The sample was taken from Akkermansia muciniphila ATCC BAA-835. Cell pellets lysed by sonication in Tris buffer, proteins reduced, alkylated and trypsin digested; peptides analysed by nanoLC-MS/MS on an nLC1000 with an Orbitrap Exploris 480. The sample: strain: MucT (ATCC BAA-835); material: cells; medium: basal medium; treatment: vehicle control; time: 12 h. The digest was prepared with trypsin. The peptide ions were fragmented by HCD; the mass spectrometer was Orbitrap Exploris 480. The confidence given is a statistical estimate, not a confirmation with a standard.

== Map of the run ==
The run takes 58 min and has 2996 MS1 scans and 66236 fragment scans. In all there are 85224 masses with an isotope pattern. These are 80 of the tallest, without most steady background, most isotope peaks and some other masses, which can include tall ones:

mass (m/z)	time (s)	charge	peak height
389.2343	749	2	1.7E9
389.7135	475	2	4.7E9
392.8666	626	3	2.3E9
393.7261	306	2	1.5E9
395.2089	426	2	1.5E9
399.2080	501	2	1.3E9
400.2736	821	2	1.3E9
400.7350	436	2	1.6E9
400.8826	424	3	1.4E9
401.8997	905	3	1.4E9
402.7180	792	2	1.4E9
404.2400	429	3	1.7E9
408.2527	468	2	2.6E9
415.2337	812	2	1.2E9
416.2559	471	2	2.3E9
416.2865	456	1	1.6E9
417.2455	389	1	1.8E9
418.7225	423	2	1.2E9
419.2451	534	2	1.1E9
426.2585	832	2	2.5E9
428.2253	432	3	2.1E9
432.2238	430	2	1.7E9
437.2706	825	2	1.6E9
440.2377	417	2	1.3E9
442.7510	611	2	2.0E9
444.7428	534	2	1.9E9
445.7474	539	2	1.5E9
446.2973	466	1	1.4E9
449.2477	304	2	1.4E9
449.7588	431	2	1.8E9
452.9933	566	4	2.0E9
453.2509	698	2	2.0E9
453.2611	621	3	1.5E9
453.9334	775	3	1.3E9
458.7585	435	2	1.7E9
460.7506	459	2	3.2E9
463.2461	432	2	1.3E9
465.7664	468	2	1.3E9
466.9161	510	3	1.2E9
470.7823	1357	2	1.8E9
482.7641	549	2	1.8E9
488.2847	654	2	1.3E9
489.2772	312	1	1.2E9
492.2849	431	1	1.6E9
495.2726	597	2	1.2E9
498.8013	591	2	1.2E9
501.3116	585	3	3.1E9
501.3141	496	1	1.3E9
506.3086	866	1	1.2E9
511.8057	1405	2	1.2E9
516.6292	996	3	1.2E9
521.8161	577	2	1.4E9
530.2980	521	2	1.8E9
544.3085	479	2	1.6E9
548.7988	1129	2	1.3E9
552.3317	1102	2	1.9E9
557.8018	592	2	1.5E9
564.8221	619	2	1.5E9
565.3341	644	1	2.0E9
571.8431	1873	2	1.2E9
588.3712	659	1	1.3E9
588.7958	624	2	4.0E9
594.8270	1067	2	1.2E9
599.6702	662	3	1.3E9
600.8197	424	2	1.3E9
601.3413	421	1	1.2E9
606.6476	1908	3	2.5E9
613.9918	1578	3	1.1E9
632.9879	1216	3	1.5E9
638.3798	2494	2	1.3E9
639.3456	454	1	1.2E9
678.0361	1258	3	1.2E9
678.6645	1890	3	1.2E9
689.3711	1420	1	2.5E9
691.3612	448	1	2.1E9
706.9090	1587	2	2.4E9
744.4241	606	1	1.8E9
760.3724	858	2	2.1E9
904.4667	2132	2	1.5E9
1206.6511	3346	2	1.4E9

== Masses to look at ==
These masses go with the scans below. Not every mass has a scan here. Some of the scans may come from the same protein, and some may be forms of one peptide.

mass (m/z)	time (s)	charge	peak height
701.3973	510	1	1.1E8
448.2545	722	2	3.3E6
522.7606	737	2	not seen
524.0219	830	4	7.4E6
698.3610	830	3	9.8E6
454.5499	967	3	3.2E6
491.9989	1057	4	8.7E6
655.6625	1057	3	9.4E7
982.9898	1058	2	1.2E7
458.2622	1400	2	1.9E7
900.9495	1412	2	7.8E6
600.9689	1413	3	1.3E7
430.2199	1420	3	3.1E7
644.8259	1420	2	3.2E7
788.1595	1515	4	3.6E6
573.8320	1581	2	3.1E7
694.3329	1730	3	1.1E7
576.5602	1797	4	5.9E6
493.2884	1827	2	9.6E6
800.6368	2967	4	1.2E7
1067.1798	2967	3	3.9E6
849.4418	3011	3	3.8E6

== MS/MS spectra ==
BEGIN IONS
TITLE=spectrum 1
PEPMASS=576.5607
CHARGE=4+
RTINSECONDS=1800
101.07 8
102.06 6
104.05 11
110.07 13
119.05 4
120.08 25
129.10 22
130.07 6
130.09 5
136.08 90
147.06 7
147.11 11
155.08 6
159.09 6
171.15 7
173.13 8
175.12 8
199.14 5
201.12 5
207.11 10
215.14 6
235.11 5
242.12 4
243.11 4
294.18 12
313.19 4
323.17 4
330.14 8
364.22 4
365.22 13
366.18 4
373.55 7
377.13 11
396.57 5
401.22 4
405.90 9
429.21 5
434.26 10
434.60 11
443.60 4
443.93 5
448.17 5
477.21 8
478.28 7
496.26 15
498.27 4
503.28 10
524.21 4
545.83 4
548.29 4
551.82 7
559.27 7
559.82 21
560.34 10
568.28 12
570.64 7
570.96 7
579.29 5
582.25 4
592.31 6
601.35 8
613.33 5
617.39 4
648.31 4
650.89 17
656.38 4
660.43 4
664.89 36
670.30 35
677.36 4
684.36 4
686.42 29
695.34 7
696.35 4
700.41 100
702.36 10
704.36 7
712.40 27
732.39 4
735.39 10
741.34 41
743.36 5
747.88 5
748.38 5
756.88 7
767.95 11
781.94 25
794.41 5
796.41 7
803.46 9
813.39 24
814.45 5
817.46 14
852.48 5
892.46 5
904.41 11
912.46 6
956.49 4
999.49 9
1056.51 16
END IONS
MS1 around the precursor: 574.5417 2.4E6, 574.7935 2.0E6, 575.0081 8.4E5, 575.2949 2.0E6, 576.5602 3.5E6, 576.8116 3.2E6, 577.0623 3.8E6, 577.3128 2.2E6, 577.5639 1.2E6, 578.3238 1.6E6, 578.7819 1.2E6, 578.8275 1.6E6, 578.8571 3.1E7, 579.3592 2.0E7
Identified fragments:
y1 +K: 147.11
y2 +F: 294.18
y3 +A: 365.22
y4 +M: 496.26
y5 +C(pam): 670.30
y6 +A: 741.34
y7 +Y: 904.41
y13^2+: 796.41
y17^3+: 702.36
y18^3+ +V: 735.39
b2 +VV: 199.14
b6: 712.40
b8^2+ +HR: 503.28
b9^2+ +L: 559.82
b9^3+: 373.55
b10^3+ +P: 405.90
b11^2+ +L: 664.89
b11^3+: 443.60
b12^2+ +A: 700.41
b13^2+ +Y: 781.94
b14^2+ +A: 817.46
y1-H2O: 129.10
y1-NH3: 130.09
b11-NH3^2+: 656.38
a2: 171.15
internal AY-CO: 207.11
internal AY: 235.11
internal AC(pam)M: 377.13
internal AC(pam)MA: 448.17
immonium E: 102.06
immonium M: 104.05
immonium H: 110.07
immonium F: 120.08
immonium Y: 136.08
b11^3+ isotope: 443.93
Candidates, best first: {"VVIREDHRLPLAYAC(pam)MAFK": "90%"}

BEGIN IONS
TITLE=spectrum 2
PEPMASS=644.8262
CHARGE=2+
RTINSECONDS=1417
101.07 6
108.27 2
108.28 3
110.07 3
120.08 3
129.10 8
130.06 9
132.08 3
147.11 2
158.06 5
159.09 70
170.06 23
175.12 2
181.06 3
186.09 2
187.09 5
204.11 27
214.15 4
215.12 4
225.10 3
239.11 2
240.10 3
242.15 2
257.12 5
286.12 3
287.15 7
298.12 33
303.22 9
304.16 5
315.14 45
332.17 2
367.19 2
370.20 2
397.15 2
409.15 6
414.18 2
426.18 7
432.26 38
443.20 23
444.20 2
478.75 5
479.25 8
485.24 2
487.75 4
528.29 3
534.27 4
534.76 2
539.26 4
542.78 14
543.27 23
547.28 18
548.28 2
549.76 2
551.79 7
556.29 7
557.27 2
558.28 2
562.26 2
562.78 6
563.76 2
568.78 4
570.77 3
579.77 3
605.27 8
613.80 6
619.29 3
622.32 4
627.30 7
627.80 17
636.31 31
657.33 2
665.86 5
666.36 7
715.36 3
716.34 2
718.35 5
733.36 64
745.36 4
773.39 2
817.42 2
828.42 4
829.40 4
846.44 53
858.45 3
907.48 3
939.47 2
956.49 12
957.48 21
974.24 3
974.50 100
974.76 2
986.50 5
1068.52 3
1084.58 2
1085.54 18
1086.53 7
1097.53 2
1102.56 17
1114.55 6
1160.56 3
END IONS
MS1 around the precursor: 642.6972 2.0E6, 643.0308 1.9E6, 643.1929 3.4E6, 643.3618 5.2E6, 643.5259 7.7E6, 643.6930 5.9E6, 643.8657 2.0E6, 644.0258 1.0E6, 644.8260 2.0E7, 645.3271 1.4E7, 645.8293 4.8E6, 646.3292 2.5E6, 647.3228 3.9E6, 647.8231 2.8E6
Identified fragments:
y1 +K: 147.11
y2 +R: 303.22
y3 +E: 432.26
y4 +D: 547.28
y5 +W: 733.36
y5^2+: 367.19
y6 +I: 846.44
y7 +Q: 974.50
y7^2+: 487.75
y8 +Q: 1102.56
y8^2+: 551.79
b2 +WQ: 315.14
b3 +Q: 443.20
b4 +I: 556.29
y1-H2O: 129.10
y5-NH3: 716.34
y7-H2O: 956.49
y7-NH3: 957.48
y7-H2O^2+: 478.75
y7-NH3^2+: 479.25
y8-NH3: 1085.54
y8-H2O^2+: 542.78
y8-NH3^2+: 543.27
b2-NH3: 298.12
b3-NH3: 426.18
b4-NH3: 539.26
a2: 287.15
a4: 528.29
prec-NH3^2+: 636.31
internal QI-CO: 214.15
internal QI: 242.15
internal QQ: 257.12
immonium Q: 101.07
immonium W: 159.09
Candidates, best first: {"WQQIWDERK": "99%"}

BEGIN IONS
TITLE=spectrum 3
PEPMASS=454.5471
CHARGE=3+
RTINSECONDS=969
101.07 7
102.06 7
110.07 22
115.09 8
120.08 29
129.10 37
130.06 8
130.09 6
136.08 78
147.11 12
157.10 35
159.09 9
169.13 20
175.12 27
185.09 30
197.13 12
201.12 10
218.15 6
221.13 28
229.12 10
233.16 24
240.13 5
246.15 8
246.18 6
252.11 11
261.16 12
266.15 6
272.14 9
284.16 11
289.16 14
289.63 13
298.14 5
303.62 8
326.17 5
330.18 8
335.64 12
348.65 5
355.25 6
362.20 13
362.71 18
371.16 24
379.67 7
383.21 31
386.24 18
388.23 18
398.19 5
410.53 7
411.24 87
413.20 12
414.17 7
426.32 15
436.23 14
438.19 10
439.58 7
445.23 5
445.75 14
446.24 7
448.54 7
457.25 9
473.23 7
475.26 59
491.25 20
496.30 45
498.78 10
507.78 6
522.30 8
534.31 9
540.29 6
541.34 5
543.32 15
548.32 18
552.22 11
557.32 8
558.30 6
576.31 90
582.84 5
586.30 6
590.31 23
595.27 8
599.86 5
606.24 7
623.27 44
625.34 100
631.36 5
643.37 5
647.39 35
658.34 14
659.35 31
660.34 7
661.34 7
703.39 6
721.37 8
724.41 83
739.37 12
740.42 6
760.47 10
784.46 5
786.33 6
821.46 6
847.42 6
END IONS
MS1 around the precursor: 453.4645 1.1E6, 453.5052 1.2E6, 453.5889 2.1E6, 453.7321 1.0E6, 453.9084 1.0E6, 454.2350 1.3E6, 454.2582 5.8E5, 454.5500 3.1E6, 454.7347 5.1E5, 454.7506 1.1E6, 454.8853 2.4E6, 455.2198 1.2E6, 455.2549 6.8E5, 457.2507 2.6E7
Identified fragments:
y1 +R: 175.12
y2 +N: 289.16
y3 +V: 388.23
y4 +S: 475.26
y5 +T: 576.31
y6 +Y: 739.37
b3 +GGH: 252.11
b4 +W: 438.19
b6 +NA: 623.27
b7 +Y: 786.33
y2-NH3: 272.14
y4-H2O: 457.25
y5-H2O: 558.30
b6-NH3: 606.24
b6-NH3^2+: 303.62
a6: 595.27
prec-H2O^3+: 448.54
immonium H: 110.07
immonium Y: 136.08
immonium W: 159.09
Candidates, best first: {"GGHWNAYTSVNR": "90%"}
Probable second peptide in the scan: RVVVSKDETVIVEGSAK/4 at m/z 454.76, with y1 147.11, y2 218.15, b3 355.25, y4 362.20, y5 491.25, b5 541.34, y6 590.31

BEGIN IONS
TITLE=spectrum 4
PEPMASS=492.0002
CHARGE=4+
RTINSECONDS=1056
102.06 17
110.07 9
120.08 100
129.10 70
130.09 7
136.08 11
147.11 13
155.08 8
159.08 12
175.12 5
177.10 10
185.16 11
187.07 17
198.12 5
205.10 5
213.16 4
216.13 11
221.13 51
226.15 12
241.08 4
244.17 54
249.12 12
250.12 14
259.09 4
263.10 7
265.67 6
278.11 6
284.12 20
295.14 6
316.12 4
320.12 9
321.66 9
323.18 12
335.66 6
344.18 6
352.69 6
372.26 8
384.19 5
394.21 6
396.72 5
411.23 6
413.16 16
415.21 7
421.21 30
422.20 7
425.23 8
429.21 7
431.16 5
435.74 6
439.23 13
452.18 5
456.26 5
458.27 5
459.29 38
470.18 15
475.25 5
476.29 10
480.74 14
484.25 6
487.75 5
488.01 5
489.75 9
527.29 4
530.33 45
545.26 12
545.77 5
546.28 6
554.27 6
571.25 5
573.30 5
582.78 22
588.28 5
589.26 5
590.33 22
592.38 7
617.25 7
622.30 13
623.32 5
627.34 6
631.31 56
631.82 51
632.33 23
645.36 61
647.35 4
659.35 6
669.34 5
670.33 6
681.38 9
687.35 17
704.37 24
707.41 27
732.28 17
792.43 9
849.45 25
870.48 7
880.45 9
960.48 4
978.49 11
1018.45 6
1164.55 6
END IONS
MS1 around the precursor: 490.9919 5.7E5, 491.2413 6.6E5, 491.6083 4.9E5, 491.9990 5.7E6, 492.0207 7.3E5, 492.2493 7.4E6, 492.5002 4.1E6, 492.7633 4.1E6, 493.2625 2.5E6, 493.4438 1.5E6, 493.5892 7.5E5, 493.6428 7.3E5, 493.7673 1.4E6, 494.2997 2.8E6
Identified fragments:
y1 +K: 147.11
y2 +P: 244.17
y3 +K: 372.26
y4 +S: 459.29
y5 +A: 530.33
y5^2+: 265.67
y6 +D: 645.36
y6^2+: 323.18
y7 +F: 792.43
y7^2+: 396.72
y8 +G: 849.45
y8^2+: 425.23
y9 +E: 978.49
y9^2+: 489.75
y10^2+ +E: 554.27
y11 +G: 1164.55
y11^2+: 582.78
y12^2+ +P: 631.31
y12^3+: 421.21
b2 +TF: 249.12
b4 +KV: 476.29
b5 +N: 590.33
b6 +N: 704.37
b6^2+: 352.69
y1-H2O: 129.10
y1-NH3: 130.09
y2-H2O: 226.15
y6-H2O: 627.34
y9-H2O: 960.48
y9-H2O^2+: 480.74
y12-H2O^2+: 622.30
b4-H2O: 458.27
b5-NH3: 573.30
b6-NH3: 687.35
b6-NH3^2+: 344.18
a2: 221.13
internal PG: 155.08
internal AS: 159.08
internal GF-CO: 177.10
internal GE: 187.07
internal SK-H2O: 198.12
internal GF: 205.10
internal SK: 216.13
internal EE-H2O: 241.08
internal EE: 259.09
internal FD: 263.10
internal PGE: 284.12
internal GFD: 320.12
internal PGEE: 413.16
internal KVNN: 456.26
internal PGEEGF: 617.25
immonium E: 102.06
immonium F: 120.08
Candidates, best first: {"TFKVNNPGEEGFDASKPK": "99%"}

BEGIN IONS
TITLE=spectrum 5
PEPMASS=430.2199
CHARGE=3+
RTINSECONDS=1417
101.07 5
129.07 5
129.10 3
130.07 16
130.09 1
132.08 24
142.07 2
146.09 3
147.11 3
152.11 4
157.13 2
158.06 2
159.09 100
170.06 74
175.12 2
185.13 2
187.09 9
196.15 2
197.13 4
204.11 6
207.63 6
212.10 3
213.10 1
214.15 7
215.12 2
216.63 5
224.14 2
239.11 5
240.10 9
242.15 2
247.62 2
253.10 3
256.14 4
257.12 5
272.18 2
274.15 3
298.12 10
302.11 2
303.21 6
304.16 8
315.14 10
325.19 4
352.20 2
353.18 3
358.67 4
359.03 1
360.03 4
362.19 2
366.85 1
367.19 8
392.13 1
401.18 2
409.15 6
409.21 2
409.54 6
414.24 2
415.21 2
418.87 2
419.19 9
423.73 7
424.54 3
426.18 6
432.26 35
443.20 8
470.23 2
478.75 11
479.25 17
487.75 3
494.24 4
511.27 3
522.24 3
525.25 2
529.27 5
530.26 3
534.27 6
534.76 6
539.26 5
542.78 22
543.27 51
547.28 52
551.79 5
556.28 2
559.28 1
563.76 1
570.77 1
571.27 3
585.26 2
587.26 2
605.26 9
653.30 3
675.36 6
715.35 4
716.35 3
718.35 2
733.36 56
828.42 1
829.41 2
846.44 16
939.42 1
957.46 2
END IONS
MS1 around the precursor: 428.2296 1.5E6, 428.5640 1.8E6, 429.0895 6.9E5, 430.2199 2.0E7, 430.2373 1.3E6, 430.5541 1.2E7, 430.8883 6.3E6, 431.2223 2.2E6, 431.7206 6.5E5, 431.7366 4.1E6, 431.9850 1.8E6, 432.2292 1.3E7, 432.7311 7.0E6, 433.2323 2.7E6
Same neutral mass as scan 2, at another charge and at about the same time. The peaks in common include scan 2's y2, y3, y4, y5, y5^2+, y6, y7^2+ and y8^2+.
Identified fragments:
y1 +K: 147.11
y2 +R: 303.21
y2^2+: 152.11
y3 +E: 432.26
y3^2+: 216.63
y4 +D: 547.28
y4^2+: 274.15
y5 +W: 733.36
y5^2+: 367.19
y6 +I: 846.44
y6^2+: 423.73
y7^2+ +Q: 487.75
y8^2+ +Q: 551.79
b2 +WQ: 315.14
b3 +Q: 443.20
b4 +I: 556.28
y1-H2O: 129.10
y1-NH3: 130.09
y3-H2O: 414.24
y3-H2O^2+: 207.63
y4-H2O: 529.27
y4-NH3: 530.26
y5-H2O: 715.35
y5-NH3: 716.35
y5-NH3^2+: 358.67
y6-NH3: 829.41
y7-H2O^2+: 478.75
y7-NH3^2+: 479.25
y8-H2O^2+: 542.78
y8-NH3^2+: 543.27
b2-NH3: 298.12
b3-NH3: 426.18
b4-NH3: 539.26
a3: 415.21
prec-NH3^3+: 424.54
internal QI-CO: 214.15
internal QI: 242.15
internal QQ: 257.12
internal WD: 302.11
internal DER: 401.18
internal WDER: 587.26
immonium Q: 101.07
immonium W: 159.09
Candidates, best first: {"WQQIWDERK": "99%"}

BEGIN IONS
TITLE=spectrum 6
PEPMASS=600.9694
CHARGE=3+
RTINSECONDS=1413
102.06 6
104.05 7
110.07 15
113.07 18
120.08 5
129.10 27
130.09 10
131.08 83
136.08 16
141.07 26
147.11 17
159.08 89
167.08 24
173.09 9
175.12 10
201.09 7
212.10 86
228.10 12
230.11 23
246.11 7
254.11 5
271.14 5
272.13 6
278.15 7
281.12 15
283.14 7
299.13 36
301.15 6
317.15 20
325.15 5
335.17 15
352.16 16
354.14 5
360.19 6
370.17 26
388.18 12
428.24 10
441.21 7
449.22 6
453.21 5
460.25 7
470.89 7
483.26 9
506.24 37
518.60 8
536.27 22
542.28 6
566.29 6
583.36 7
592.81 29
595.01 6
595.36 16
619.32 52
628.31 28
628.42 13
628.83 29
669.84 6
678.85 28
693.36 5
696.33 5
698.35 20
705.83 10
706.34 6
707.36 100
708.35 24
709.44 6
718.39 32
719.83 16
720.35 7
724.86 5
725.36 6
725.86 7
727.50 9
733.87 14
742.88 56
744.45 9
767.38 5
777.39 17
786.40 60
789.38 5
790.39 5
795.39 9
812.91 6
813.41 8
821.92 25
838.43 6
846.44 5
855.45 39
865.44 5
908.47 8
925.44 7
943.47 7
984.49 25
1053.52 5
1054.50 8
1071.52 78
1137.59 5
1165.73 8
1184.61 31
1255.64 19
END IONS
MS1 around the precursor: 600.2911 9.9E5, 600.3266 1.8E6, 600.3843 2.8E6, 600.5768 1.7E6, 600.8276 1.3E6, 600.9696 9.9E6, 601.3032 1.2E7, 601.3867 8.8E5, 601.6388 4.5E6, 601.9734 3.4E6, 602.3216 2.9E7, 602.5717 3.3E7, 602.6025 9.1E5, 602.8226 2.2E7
Identified fragments:
y1 +K: 147.11
y2 +M: 278.15
y3 +G: 335.17
y4 +N: 449.22
y5 +G: 506.24
y6 +L: 619.32
y7 +V: 718.39
y8 +H: 855.45
y9 +E: 984.49
y10 +S: 1071.52
y10^2+: 536.27
y11 +L: 1184.61
y11^2+: 592.81
y12 +A: 1255.64
y13^2+ +T: 678.85
y14^2+ +G: 707.36
y15^2+ +A: 742.88
y16^2+ +S: 786.40
y17^2+ +A: 821.92
b2 +AS: 159.08
b3 +A: 230.11
b4 +S: 317.15
b5 +A: 388.18
y1-H2O: 129.10
y1-NH3: 130.09
y8-NH3: 838.43
y10-H2O: 1053.52
y10-NH3: 1054.50
y13-H2O^2+: 669.84
y14-H2O^2+: 698.35
y16-H2O^2+: 777.39
y17-H2O^2+: 812.91
b2-H2O: 141.07
b3-H2O: 212.10
b4-H2O: 299.13
b5-H2O: 370.17
b16-H2O^2+: 724.86
a2: 131.08
a5: 360.19
internal TA: 173.09
internal SAS-H2O: 228.10
internal SAS: 246.11
internal AGTA: 301.15
internal SEH: 354.14
internal SEHV: 453.21
immonium E: 102.06
immonium M: 104.05
immonium H: 110.07
b16-H2O^2+ isotope: 725.36
b16-H2O^2+ 2nd isotope: 725.86
y17-H2O^2+ isotope: 813.41
Candidates, best first: {"ASASAGTALSEHVLGNGMK": "99%"}

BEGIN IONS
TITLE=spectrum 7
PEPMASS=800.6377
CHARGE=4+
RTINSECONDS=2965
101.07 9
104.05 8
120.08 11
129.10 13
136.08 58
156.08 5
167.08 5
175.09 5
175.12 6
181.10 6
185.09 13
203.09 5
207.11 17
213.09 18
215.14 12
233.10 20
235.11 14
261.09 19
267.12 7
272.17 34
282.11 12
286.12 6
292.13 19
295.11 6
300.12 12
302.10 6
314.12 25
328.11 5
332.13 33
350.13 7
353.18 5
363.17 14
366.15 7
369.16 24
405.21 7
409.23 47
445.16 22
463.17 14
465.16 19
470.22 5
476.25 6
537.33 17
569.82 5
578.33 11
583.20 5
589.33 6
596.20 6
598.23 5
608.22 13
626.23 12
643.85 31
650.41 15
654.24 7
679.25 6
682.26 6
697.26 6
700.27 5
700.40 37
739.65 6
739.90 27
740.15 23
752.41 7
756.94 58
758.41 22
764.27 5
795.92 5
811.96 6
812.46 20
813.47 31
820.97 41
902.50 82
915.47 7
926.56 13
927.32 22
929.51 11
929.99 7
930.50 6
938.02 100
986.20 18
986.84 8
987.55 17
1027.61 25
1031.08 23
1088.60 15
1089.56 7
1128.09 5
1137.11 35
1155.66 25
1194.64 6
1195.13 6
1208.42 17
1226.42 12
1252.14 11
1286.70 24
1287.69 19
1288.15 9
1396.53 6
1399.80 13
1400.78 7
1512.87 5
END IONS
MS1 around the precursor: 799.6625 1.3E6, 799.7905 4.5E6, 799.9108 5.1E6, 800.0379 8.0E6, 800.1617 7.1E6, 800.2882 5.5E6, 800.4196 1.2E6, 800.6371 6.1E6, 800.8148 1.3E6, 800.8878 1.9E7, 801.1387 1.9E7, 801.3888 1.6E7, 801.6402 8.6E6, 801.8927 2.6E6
Identified fragments:
y1 +R: 175.12
y2 +P: 272.17
y3 +H: 409.23
y4 +K: 537.33
y5 +L: 650.41
y6 +Y: 813.47
y7 +L: 926.56
y8 +T: 1027.61
y9 +Q: 1155.66
y9^2+: 578.33
y10 +M: 1286.70
y10^2+: 643.85
y11 +L: 1399.80
y11^2+: 700.40
y12 +L: 1512.87
y12^2+: 756.94
y13^2+ +Q: 820.97
y14^2+ +Y: 902.50
y15^2+ +A: 938.02
y16^2+ +V: 987.55
y17^2+ +S: 1031.08
y19^2+ +PD: 1137.11
y19^3+: 758.41
y21^2+ +DD: 1252.14
b2 +EM: 261.09
b3 +A: 332.13
b4 +M: 463.17
b5 +Y: 626.23
b8 +ADD: 927.32
b11 +PDS: 1226.42
y9-NH3^2+: 569.82
y13-H2O^2+: 811.96
y13-NH3^2+: 812.46
y15-NH3^2+: 929.51
y19-H2O^2+: 1128.09
b3-H2O: 314.12
b4-H2O: 445.16
b5-H2O: 608.22
b11-H2O: 1208.42
a2: 233.10
a5: 598.23
internal MA-CO: 175.09
internal DP-CO: 185.09
internal MA: 203.09
internal YA-CO: 207.11
internal DP: 213.09
internal TL: 215.14
internal YA: 235.11
internal MY-CO: 267.12
internal PDS-H2O: 282.11
internal YQ: 292.13
internal MY: 295.11
internal PDS: 300.12
internal ADD: 302.10
internal DDP: 328.11
internal YAD: 350.13
internal AYQ: 363.17
internal AMY: 366.15
internal YQL: 405.21
internal YADD: 465.16
internal PDSVA: 470.22
internal AYQL: 476.25
immonium Q: 101.07
immonium M: 104.05
immonium Y: 136.08
Candidates, best first: {"EMAMYADDPDSVAYQLLMQTLYLKHPR": "99%"}

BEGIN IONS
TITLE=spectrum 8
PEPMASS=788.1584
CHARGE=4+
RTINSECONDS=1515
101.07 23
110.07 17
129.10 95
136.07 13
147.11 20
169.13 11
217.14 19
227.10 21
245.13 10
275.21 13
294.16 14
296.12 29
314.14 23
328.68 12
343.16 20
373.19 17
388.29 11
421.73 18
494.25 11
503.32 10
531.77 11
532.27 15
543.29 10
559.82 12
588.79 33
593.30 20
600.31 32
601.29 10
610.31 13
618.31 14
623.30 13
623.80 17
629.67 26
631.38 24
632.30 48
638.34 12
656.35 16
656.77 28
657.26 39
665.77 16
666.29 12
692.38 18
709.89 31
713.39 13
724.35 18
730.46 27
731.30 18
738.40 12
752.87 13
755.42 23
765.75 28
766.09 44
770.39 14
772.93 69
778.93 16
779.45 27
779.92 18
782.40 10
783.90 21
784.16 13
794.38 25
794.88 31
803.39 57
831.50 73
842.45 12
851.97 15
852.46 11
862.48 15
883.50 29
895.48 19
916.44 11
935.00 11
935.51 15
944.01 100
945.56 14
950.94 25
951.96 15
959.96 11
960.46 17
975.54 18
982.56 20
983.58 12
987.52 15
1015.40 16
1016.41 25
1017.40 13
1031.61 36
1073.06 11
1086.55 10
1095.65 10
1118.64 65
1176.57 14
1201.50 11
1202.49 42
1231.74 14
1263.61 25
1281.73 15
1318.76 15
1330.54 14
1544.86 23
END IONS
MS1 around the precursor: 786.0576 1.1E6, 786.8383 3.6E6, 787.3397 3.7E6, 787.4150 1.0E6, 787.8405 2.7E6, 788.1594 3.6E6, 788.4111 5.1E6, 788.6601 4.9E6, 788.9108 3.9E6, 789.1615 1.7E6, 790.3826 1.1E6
Identified fragments:
y1 +K: 147.11
y2 +K: 275.21
y3 +I: 388.29
y4 +D: 503.32
y5 +Q: 631.38
y6 +V: 730.46
y7 +T: 831.50
y9 +SL: 1031.61
y10 +S: 1118.64
y10^2+: 559.82
y11 +L: 1231.74
y12 +S: 1318.76
y14 +PE: 1544.86
y14^2+: 772.93
y16^2+ +GT: 851.97
y17^2+ +S: 895.48
y18^2+ +P: 944.01
y18^3+: 629.67
y19^2+ +S: 987.52
y21^2+ +GN: 1073.06
b6: 656.35
b6^2+: 328.68
b7 +V: 755.42
b8 +S: 842.45
b8^2+: 421.73
b10^2+ +YG: 531.77
b11 +N: 1176.57
b11^2+: 588.79
b12 +S: 1263.61
b12^2+: 632.30
b14^2+ +PS: 724.35
b15^2+ +G: 752.87
b16^2+ +T: 803.39
b18^2+ +PE: 916.44
b19^2+ +S: 959.96
y1-H2O: 129.10
y18-H2O^2+: 935.00
y18-NH3^2+: 935.51
b6-H2O: 638.34
b7-NH3: 738.40
b9-H2O^2+: 494.25
b12-H2O^2+: 623.30
b12-NH3^2+: 623.80
b16-H2O^2+: 794.38
b16-NH3^2+: 794.88
b19-H2O^2+: 950.94
prec-NH3^4+: 783.90
internal PE: 227.10
internal GHV: 294.16
internal PES-H2O: 296.12
internal PES: 314.14
internal VQD: 343.16
immonium Q: 101.07
immonium H: 110.07
immonium Y: 136.07
prec-NH3^4+ isotope: 784.16
b19^2+ isotope: 960.46
Candidates, best first: {"KVAYGHVSYGNSPSGTPESLSSLTVQDIKK": "99%"}

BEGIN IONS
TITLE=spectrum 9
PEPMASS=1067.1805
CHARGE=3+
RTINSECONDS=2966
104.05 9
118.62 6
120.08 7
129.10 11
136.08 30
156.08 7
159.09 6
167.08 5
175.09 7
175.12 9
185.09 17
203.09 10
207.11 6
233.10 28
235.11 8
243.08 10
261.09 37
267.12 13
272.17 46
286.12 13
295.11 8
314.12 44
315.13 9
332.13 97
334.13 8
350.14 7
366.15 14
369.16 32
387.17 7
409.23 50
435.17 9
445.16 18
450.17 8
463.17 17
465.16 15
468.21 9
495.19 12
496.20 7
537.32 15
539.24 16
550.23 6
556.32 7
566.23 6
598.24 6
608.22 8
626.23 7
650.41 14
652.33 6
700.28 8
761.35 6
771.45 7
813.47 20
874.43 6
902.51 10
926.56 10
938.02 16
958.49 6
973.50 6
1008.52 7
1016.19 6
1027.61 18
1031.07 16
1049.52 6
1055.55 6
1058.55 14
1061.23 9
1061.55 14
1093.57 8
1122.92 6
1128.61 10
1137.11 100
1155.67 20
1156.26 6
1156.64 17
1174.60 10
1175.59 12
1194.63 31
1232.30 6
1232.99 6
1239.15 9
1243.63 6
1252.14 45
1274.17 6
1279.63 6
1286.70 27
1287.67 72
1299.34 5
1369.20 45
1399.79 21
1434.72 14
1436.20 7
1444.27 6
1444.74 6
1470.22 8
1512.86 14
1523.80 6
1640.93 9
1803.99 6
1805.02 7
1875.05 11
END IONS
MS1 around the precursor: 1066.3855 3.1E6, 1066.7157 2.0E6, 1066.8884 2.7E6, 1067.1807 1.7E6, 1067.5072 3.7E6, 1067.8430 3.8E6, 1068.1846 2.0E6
The same neutral mass as scan 7, at another charge and at about the same time. Shared peaks include that scan's y10, y11, y12, y14^2+, y15^2+, y17^2+, y19^2+ and y21^2+.
Identified fragments:
y1 +R: 175.12
y2 +P: 272.17
y3 +H: 409.23
y4 +K: 537.32
y5 +L: 650.41
y6 +Y: 813.47
y7 +L: 926.56
y8 +T: 1027.61
y9 +Q: 1155.67
y10 +M: 1286.70
y11 +L: 1399.79
y12 +L: 1512.86
y13 +Q: 1640.93
y14 +Y: 1803.99
y14^2+: 902.51
y15 +A: 1875.05
y15^2+: 938.02
y17^2+ +SV: 1031.07
y19^2+ +PD: 1137.11
y20^2+ +D: 1194.63
y21^2+ +D: 1252.14
y22^2+ +A: 1287.67
y23^2+ +Y: 1369.20
y24^2+ +M: 1434.72
y25^2+ +A: 1470.22
b2 +EM: 261.09
b3 +A: 332.13
b4 +M: 463.17
b5 +Y: 626.23
y19-NH3^2+: 1128.61
y21-NH3^2+: 1243.63
b2-H2O: 243.08
b3-H2O: 314.12
b4-H2O: 445.16
b5-H2O: 608.22
a2: 233.10
a4: 435.17
a5: 598.24
internal MA-CO: 175.09
internal MA: 203.09
internal YA-CO: 207.11
internal YA: 235.11
internal MY-CO: 267.12
internal MY: 295.11
internal MAM: 334.13
internal YAD: 350.14
internal AMY: 366.15
internal YADD: 465.16
immonium M: 104.05
immonium Y: 136.08
Candidates, best first: {"EMAMYADDPDSVAYQLLMQTLYLKHPR": "99%"}

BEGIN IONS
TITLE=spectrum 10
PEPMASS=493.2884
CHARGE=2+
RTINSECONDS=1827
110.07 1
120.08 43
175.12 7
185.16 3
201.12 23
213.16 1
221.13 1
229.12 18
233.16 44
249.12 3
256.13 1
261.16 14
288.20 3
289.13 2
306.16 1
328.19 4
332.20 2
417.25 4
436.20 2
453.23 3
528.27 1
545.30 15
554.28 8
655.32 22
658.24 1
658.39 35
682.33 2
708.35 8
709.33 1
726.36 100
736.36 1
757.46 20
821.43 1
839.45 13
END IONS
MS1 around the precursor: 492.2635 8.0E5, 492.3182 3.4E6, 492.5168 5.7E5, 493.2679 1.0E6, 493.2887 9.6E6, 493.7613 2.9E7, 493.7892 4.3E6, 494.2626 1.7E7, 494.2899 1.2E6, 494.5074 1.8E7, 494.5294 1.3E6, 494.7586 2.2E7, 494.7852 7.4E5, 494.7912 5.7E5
Identified fragments:
y1 +R: 175.12
y2 +L: 288.20
y3 +E: 417.25
y4 +Q: 545.30
y5 +L: 658.39
y6 +V: 757.46
b2 +DL: 229.12
b3 +V: 328.19
y4-NH3: 528.27
a2: 201.12
Candidates, best first: {"DLVLQELR": "99%"}
Probable second peptide in the scan: FLATTFMR/2 at m/z 493.76, with b2 261.16, y2 306.16, b3 332.20, y3 453.23, y4 554.28, y5 655.32, y6 726.36, y7 839.45

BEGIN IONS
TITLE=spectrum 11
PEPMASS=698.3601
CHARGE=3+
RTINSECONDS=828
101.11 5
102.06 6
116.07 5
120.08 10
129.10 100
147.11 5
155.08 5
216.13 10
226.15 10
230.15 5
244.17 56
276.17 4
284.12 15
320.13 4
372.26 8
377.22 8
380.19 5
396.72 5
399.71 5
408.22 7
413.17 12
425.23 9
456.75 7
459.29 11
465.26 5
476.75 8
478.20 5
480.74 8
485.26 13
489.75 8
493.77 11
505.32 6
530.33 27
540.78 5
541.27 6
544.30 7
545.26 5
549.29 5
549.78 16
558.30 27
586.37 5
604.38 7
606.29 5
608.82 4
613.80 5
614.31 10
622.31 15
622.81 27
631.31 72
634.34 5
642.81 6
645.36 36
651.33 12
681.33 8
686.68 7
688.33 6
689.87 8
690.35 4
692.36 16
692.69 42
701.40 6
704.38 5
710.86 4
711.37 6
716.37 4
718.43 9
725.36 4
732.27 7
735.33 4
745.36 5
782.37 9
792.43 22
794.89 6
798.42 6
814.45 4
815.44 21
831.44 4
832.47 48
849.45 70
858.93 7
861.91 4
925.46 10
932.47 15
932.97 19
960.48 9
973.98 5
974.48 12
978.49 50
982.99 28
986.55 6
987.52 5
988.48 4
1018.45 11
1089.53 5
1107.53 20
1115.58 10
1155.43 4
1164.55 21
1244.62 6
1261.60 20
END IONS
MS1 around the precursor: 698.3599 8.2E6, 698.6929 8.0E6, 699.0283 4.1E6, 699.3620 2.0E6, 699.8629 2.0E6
Relative to scan 4, this peptide measures about 128.09 Da heavier. Recurring here: that scan's y7, y7^2+, y8, y8^2+, y9, y9^2+, y11 and y12^2+. Shifted by that mass: that scan's b2 to 377.22 (b3 here), b4 to 604.38 (b5 here), b5 to 718.43 (b6 here), b6 to 832.47 (b7 here).
Identified fragments:
y1 +K: 147.11
y2 +P: 244.17
y3 +K: 372.26
y4 +S: 459.29
y5 +A: 530.33
y6 +D: 645.36
y7 +F: 792.43
y7^2+: 396.72
y8 +G: 849.45
y8^2+: 425.23
y9 +E: 978.49
y9^2+: 489.75
y10 +E: 1107.53
y11 +G: 1164.55
y12 +P: 1261.60
y12^2+: 631.31
y13^2+ +N: 688.33
y14^2+ +N: 745.36
y15^2+ +V: 794.89
y16^2+ +K: 858.93
y17^2+ +F: 932.47
y18^2+ +T: 982.99
b2 +KT: 230.15
b3 +F: 377.22
b4 +K: 505.32
b5 +V: 604.38
b6 +N: 718.43
b7 +N: 832.47
b8^2+ +P: 465.26
b9^2+ +G: 493.77
b10 +E: 1115.58
b10^2+: 558.30
b11 +E: 1244.62
b11^2+: 622.81
b12^2+ +G: 651.33
b14^2+ +FD: 782.37
b17^2+ +ASK: 925.46
b18^2+ +P: 973.98
y1-H2O: 129.10
y2-H2O: 226.15
y8-H2O: 831.44
y9-H2O: 960.48
y9-H2O^2+: 480.74
y10-H2O: 1089.53
y10-H2O^2+: 545.26
y12-H2O^2+: 622.31
y18-NH3^2+: 974.48
b5-H2O: 586.37
b6-NH3: 701.40
b7-H2O: 814.45
b7-NH3: 815.44
b7-NH3^2+: 408.22
b8-NH3^2+: 456.75
b9-NH3^2+: 485.26
b10-H2O^2+: 549.29
b10-NH3^2+: 549.78
b11-NH3^2+: 614.31
b12-NH3^2+: 642.81
a1: 101.11
prec-H2O^3+: 692.36
prec-NH3^3+: 692.69
internal PG: 155.08
internal SK: 216.13
internal FK: 276.17
internal PGE: 284.12
internal GFD: 320.13
internal PGEE: 413.17
immonium E: 102.06
immonium F: 120.08
y17^2+ isotope: 932.97
Candidates, best first: {"KTFKVNNPGEEGFDASKPK": "99%"}

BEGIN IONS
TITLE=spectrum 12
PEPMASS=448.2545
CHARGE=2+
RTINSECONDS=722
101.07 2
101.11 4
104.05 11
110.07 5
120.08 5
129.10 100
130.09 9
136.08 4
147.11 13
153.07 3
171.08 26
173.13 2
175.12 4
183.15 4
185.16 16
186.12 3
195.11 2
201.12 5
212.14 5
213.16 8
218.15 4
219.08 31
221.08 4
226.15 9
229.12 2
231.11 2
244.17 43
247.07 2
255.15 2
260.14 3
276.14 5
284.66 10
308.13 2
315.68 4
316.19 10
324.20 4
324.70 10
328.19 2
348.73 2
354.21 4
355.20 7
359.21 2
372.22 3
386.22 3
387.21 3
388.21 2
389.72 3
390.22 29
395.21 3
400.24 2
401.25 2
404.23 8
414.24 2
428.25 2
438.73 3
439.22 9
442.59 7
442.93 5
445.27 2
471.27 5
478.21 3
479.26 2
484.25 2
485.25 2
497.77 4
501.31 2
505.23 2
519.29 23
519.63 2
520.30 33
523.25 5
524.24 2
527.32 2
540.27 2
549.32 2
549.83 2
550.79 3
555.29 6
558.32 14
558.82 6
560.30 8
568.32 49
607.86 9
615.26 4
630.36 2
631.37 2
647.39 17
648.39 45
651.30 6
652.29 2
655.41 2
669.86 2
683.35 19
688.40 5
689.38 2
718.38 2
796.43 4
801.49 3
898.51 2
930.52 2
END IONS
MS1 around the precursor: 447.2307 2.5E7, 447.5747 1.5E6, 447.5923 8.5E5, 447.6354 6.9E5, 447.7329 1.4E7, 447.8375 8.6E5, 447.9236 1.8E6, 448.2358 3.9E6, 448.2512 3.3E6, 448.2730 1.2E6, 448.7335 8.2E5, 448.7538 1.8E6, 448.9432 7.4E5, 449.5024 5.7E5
Identified fragments:
y1 +R: 175.12
y4 +AQP: 471.27
y5 +P: 568.32
y5^2+: 284.66
y6 +D: 683.35
y7 +L: 796.43
b2 +VL: 213.16
b3 +D: 328.19
y2-NH3: 255.15
y7-H2O^2+: 389.72
a2: 185.16
immonium Q: 101.07
Candidates, best first: {"VLDPAQPR": "99%"}

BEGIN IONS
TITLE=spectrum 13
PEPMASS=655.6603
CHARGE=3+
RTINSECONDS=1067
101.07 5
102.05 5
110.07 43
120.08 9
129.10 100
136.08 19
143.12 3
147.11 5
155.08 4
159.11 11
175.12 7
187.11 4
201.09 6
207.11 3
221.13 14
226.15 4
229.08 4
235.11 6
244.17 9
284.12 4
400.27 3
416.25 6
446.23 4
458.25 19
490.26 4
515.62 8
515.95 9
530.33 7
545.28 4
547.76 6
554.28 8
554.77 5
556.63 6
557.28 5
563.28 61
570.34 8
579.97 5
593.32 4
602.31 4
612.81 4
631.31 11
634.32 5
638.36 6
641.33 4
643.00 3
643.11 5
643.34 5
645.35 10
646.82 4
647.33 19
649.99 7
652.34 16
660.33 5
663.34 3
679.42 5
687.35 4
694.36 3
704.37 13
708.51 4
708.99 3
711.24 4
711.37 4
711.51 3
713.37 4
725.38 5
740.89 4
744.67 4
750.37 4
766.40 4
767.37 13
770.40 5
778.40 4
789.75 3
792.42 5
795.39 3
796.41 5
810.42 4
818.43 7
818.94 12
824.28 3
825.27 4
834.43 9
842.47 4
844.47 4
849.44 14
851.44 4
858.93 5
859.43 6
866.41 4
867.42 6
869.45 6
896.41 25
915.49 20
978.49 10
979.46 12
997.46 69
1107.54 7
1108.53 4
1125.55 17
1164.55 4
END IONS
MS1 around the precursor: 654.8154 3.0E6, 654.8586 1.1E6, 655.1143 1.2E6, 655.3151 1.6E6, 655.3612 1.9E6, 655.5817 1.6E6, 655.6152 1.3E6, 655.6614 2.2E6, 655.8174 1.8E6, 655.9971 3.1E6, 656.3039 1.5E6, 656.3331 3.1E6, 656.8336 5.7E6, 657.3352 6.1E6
Same neutral mass as scan 4, in a different charge state and at about the same time. Recurring here: scan 4's y2, y5, y6, y7, y8, y9, y11 and y12^2+.
Identified fragments:
y1 +K: 147.11
y2 +P: 244.17
y5 +ASK: 530.33
y6 +D: 645.35
y7 +F: 792.42
y8 +G: 849.44
y9 +E: 978.49
y10 +E: 1107.54
y11 +G: 1164.55
y12^2+ +P: 631.31
y16^2+: 858.93
b6: 704.37
y1-H2O: 129.10
y2-H2O: 226.15
b6-NH3: 687.35
a2: 221.13
prec-NH3^3+: 649.99
immonium E: 102.05
immonium F: 120.08
y16^2+ isotope: 859.43
Candidates, best first: {"TFKVNNPGEEGFDASKPK": "99%"}

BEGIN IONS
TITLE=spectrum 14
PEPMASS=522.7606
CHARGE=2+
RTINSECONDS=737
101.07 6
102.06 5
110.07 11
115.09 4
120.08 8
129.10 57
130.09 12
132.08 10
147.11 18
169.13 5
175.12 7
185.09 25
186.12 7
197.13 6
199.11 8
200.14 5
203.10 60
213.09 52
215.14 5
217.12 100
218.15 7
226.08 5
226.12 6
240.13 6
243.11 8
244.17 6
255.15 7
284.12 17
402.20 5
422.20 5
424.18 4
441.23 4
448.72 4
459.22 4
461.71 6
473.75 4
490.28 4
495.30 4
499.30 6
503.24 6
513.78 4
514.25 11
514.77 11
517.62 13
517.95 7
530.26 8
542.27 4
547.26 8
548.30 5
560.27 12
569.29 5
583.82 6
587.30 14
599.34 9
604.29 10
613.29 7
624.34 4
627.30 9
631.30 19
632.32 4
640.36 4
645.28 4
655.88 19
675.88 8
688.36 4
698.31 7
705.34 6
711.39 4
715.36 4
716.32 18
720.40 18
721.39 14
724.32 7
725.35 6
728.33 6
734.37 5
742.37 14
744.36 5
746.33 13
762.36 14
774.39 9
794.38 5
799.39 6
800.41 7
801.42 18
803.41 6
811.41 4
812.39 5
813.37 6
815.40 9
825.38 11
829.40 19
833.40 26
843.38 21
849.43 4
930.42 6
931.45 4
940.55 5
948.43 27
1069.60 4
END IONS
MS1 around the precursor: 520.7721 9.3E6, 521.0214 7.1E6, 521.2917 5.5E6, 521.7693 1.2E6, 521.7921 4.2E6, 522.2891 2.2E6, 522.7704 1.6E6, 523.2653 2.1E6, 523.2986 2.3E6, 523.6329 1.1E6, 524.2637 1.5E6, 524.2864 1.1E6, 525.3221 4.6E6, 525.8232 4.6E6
Identified fragments: no assignments
Candidates, best first: unassigned

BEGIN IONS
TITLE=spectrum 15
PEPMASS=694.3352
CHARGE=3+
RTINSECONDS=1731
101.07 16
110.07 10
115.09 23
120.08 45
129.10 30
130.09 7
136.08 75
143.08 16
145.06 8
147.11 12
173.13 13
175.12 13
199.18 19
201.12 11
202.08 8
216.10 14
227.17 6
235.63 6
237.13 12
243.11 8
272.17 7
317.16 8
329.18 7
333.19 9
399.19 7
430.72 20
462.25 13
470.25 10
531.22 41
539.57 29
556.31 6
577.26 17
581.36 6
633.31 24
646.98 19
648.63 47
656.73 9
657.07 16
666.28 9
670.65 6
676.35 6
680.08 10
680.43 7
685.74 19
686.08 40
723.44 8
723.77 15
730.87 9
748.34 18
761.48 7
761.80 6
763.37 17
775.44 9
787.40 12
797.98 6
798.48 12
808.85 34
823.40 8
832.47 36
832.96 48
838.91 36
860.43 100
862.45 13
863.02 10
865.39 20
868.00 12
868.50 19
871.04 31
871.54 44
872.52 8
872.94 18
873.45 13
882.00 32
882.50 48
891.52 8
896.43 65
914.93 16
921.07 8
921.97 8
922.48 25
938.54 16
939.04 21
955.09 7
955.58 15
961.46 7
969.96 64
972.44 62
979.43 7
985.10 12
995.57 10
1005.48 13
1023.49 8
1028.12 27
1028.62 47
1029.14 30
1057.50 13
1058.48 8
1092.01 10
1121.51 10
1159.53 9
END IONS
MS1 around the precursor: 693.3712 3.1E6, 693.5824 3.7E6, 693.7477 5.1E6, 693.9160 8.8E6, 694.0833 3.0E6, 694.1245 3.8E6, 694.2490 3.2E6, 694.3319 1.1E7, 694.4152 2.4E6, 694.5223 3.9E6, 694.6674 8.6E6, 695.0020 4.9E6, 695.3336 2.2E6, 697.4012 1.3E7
Identified fragments:
y1 +R: 175.12
y3 +AS: 333.19
y4 +H: 470.25
y4^2+: 235.63
y5 +Y: 633.31
y5^2+: 317.16
y6 +D: 748.34
y12^2+: 730.87
y13^2+ +L: 787.40
y14^2+ +C: 838.91
y15^2+ +D: 896.43
y16^2+ +F: 969.96
y16^3+: 646.98
y17^2+ +A: 1005.48
y17^3+: 670.65
b2 +AA: 143.08
b10: 1121.51
a2: 115.09
immonium Q: 101.07
immonium H: 110.07
immonium F: 120.08
immonium Y: 136.08
Candidates, best first: {"AAFDCLTRQDVLDYHASR": "99%"}
Probable second peptide in the scan: DMSRPTHYERNNDIVDLGSNQYPSVDWTR/5 at m/z 693.92, with y3 462.25, y5 676.35, y6 763.37, y7 860.43, y8 1023.49

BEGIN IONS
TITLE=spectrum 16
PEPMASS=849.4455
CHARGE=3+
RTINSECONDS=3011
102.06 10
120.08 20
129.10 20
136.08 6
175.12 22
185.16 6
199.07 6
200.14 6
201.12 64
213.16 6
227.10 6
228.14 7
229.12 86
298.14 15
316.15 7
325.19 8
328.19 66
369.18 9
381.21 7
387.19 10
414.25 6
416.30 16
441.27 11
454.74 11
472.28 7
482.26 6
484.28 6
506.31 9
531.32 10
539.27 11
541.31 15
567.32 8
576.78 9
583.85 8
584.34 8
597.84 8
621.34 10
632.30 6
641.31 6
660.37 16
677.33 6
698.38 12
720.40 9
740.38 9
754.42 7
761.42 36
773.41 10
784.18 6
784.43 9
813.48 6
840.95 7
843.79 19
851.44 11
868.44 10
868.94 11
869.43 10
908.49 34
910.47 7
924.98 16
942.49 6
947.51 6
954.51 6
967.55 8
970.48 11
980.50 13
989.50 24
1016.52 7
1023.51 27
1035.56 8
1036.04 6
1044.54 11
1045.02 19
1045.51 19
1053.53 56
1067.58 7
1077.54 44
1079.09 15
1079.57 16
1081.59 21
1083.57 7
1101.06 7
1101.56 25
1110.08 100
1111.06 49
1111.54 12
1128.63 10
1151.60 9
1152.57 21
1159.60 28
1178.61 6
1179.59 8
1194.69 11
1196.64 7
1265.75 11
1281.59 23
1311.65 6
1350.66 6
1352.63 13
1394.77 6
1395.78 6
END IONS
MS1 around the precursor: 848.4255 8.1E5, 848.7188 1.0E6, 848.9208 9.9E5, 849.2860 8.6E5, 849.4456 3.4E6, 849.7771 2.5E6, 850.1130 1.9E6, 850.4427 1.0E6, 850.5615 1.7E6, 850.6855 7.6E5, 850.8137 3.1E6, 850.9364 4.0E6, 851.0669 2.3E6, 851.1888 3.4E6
Compared with scan 10, the neutral mass is about 1560.75 Da heavier. The peaks in common include that scan's b2, b3 and y1.
Identified fragments:
y1 +R: 175.12
y3 +LK: 416.30
y4 +D: 531.32
y5 +E: 660.37
y6 +T: 761.42
y6^2+: 381.21
y7 +F: 908.49
y7^2+: 454.74
y8 +D: 1023.51
y9 +E: 1152.57
y9^2+: 576.78
y10 +E: 1281.59
y10^2+: 641.31
y11 +A: 1352.63
y14^2+ +RNL: 868.44
y15^2+ +L: 924.98
y16^2+ +E: 989.50
y17^2+ +Q: 1053.53
y18^2+ +L: 1110.08
y18^3+: 740.38
y19^2+ +V: 1159.60
y19^3+: 773.41
b2 +DL: 229.12
b3 +V: 328.19
b4 +L: 441.27
b6 +QE: 698.38
b8 +LR: 967.55
b8^2+: 484.28
b9 +N: 1081.59
b9^2+: 541.31
b10 +L: 1194.69
b10^2+: 597.84
b12 +AE: 1394.77
y3-NH3^2+: 200.14
y10-H2O^2+: 632.30
y16-H2O^2+: 980.50
y17-H2O^2+: 1044.54
y17-NH3^2+: 1045.02
y18-H2O^2+: 1101.06
y18-NH3^2+: 1101.56
a2: 201.12
internal LV-CO: 185.16
internal LV: 213.16
internal NL: 228.14
immonium E: 102.06
immonium F: 120.08
y14^2+ isotope: 868.94
b12 isotope: 1395.78
Candidates, best first: {"DLVLQELRNLAEEDFTEDLKR": "99%"}
Probable second peptide in the scan: ESVALPLNLEMGNTPEMVDFALR/3 at m/z 849.43, with b3 316.15, b4 387.19, y4 506.31, y5 621.34, y6 720.40, y7 851.44, y9 1077.54

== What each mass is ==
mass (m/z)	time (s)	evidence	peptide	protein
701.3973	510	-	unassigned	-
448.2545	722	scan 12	VLDPAQPR	Peptidase M16 domain protein (B2URQ1)
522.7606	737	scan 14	unassigned	-
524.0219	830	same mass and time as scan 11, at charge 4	KTFKVNNPGEEGFDASKPK	leuS
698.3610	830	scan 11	KTFKVNNPGEEGFDASKPK	leuS
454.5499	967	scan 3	GGHWNAYTSVNR	Peptidase M16 domain protein (B2URQ1)
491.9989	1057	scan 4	TFKVNNPGEEGFDASKPK	leuS
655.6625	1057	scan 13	TFKVNNPGEEGFDASKPK	leuS
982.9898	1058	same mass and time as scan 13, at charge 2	TFKVNNPGEEGFDASKPK	leuS
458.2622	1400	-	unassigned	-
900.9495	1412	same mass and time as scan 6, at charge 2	ASASAGTALSEHVLGNGMK	Peptidase M16 domain protein (B2URQ1)
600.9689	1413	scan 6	ASASAGTALSEHVLGNGMK	Peptidase M16 domain protein (B2URQ1)
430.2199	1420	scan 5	WQQIWDERK	leuS
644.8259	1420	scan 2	WQQIWDERK	leuS
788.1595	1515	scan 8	KVAYGHVSYGNSPSGTPESLSSLTVQDIKK	Peptidase M16 domain protein (B2URQ1)
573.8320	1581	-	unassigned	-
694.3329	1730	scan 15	AAFDCLTRQDVLDYHASR	Peptidase M16 domain protein (B2URQ1)
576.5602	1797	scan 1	VVIREDHRLPLAYAC(pam)MAFK	Peptidase M16 domain protein (B2URQ1)
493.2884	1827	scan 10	DLVLQELR	Peptidase M16 domain protein (B2URQ1)
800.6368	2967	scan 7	EMAMYADDPDSVAYQLLMQTLYLKHPR	Peptidase M16 domain protein (B2URQ1)
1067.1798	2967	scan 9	EMAMYADDPDSVAYQLLMQTLYLKHPR	Peptidase M16 domain protein (B2URQ1)
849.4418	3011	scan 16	DLVLQELRNLAEEDFTEDLKR	Peptidase M16 domain protein (B2URQ1)

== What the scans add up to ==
- Scans 1, 3, 6, 7, 8, 9, 10, 12, 15 and 16: 9 peptides of Peptidase M16 domain protein (Amuc_1312, B2URQ1). These scans cover residues 78-89, 132-158, 167-184, 323-343, 425-462, 575-604 and 822-829 of its 840 residues.
- Scans 2, 4, 5, 11 and 13: 3 peptides of Leucine--tRNA ligase (leuS, B2UM29). These scans cover residues 17-43 of its 857 residues.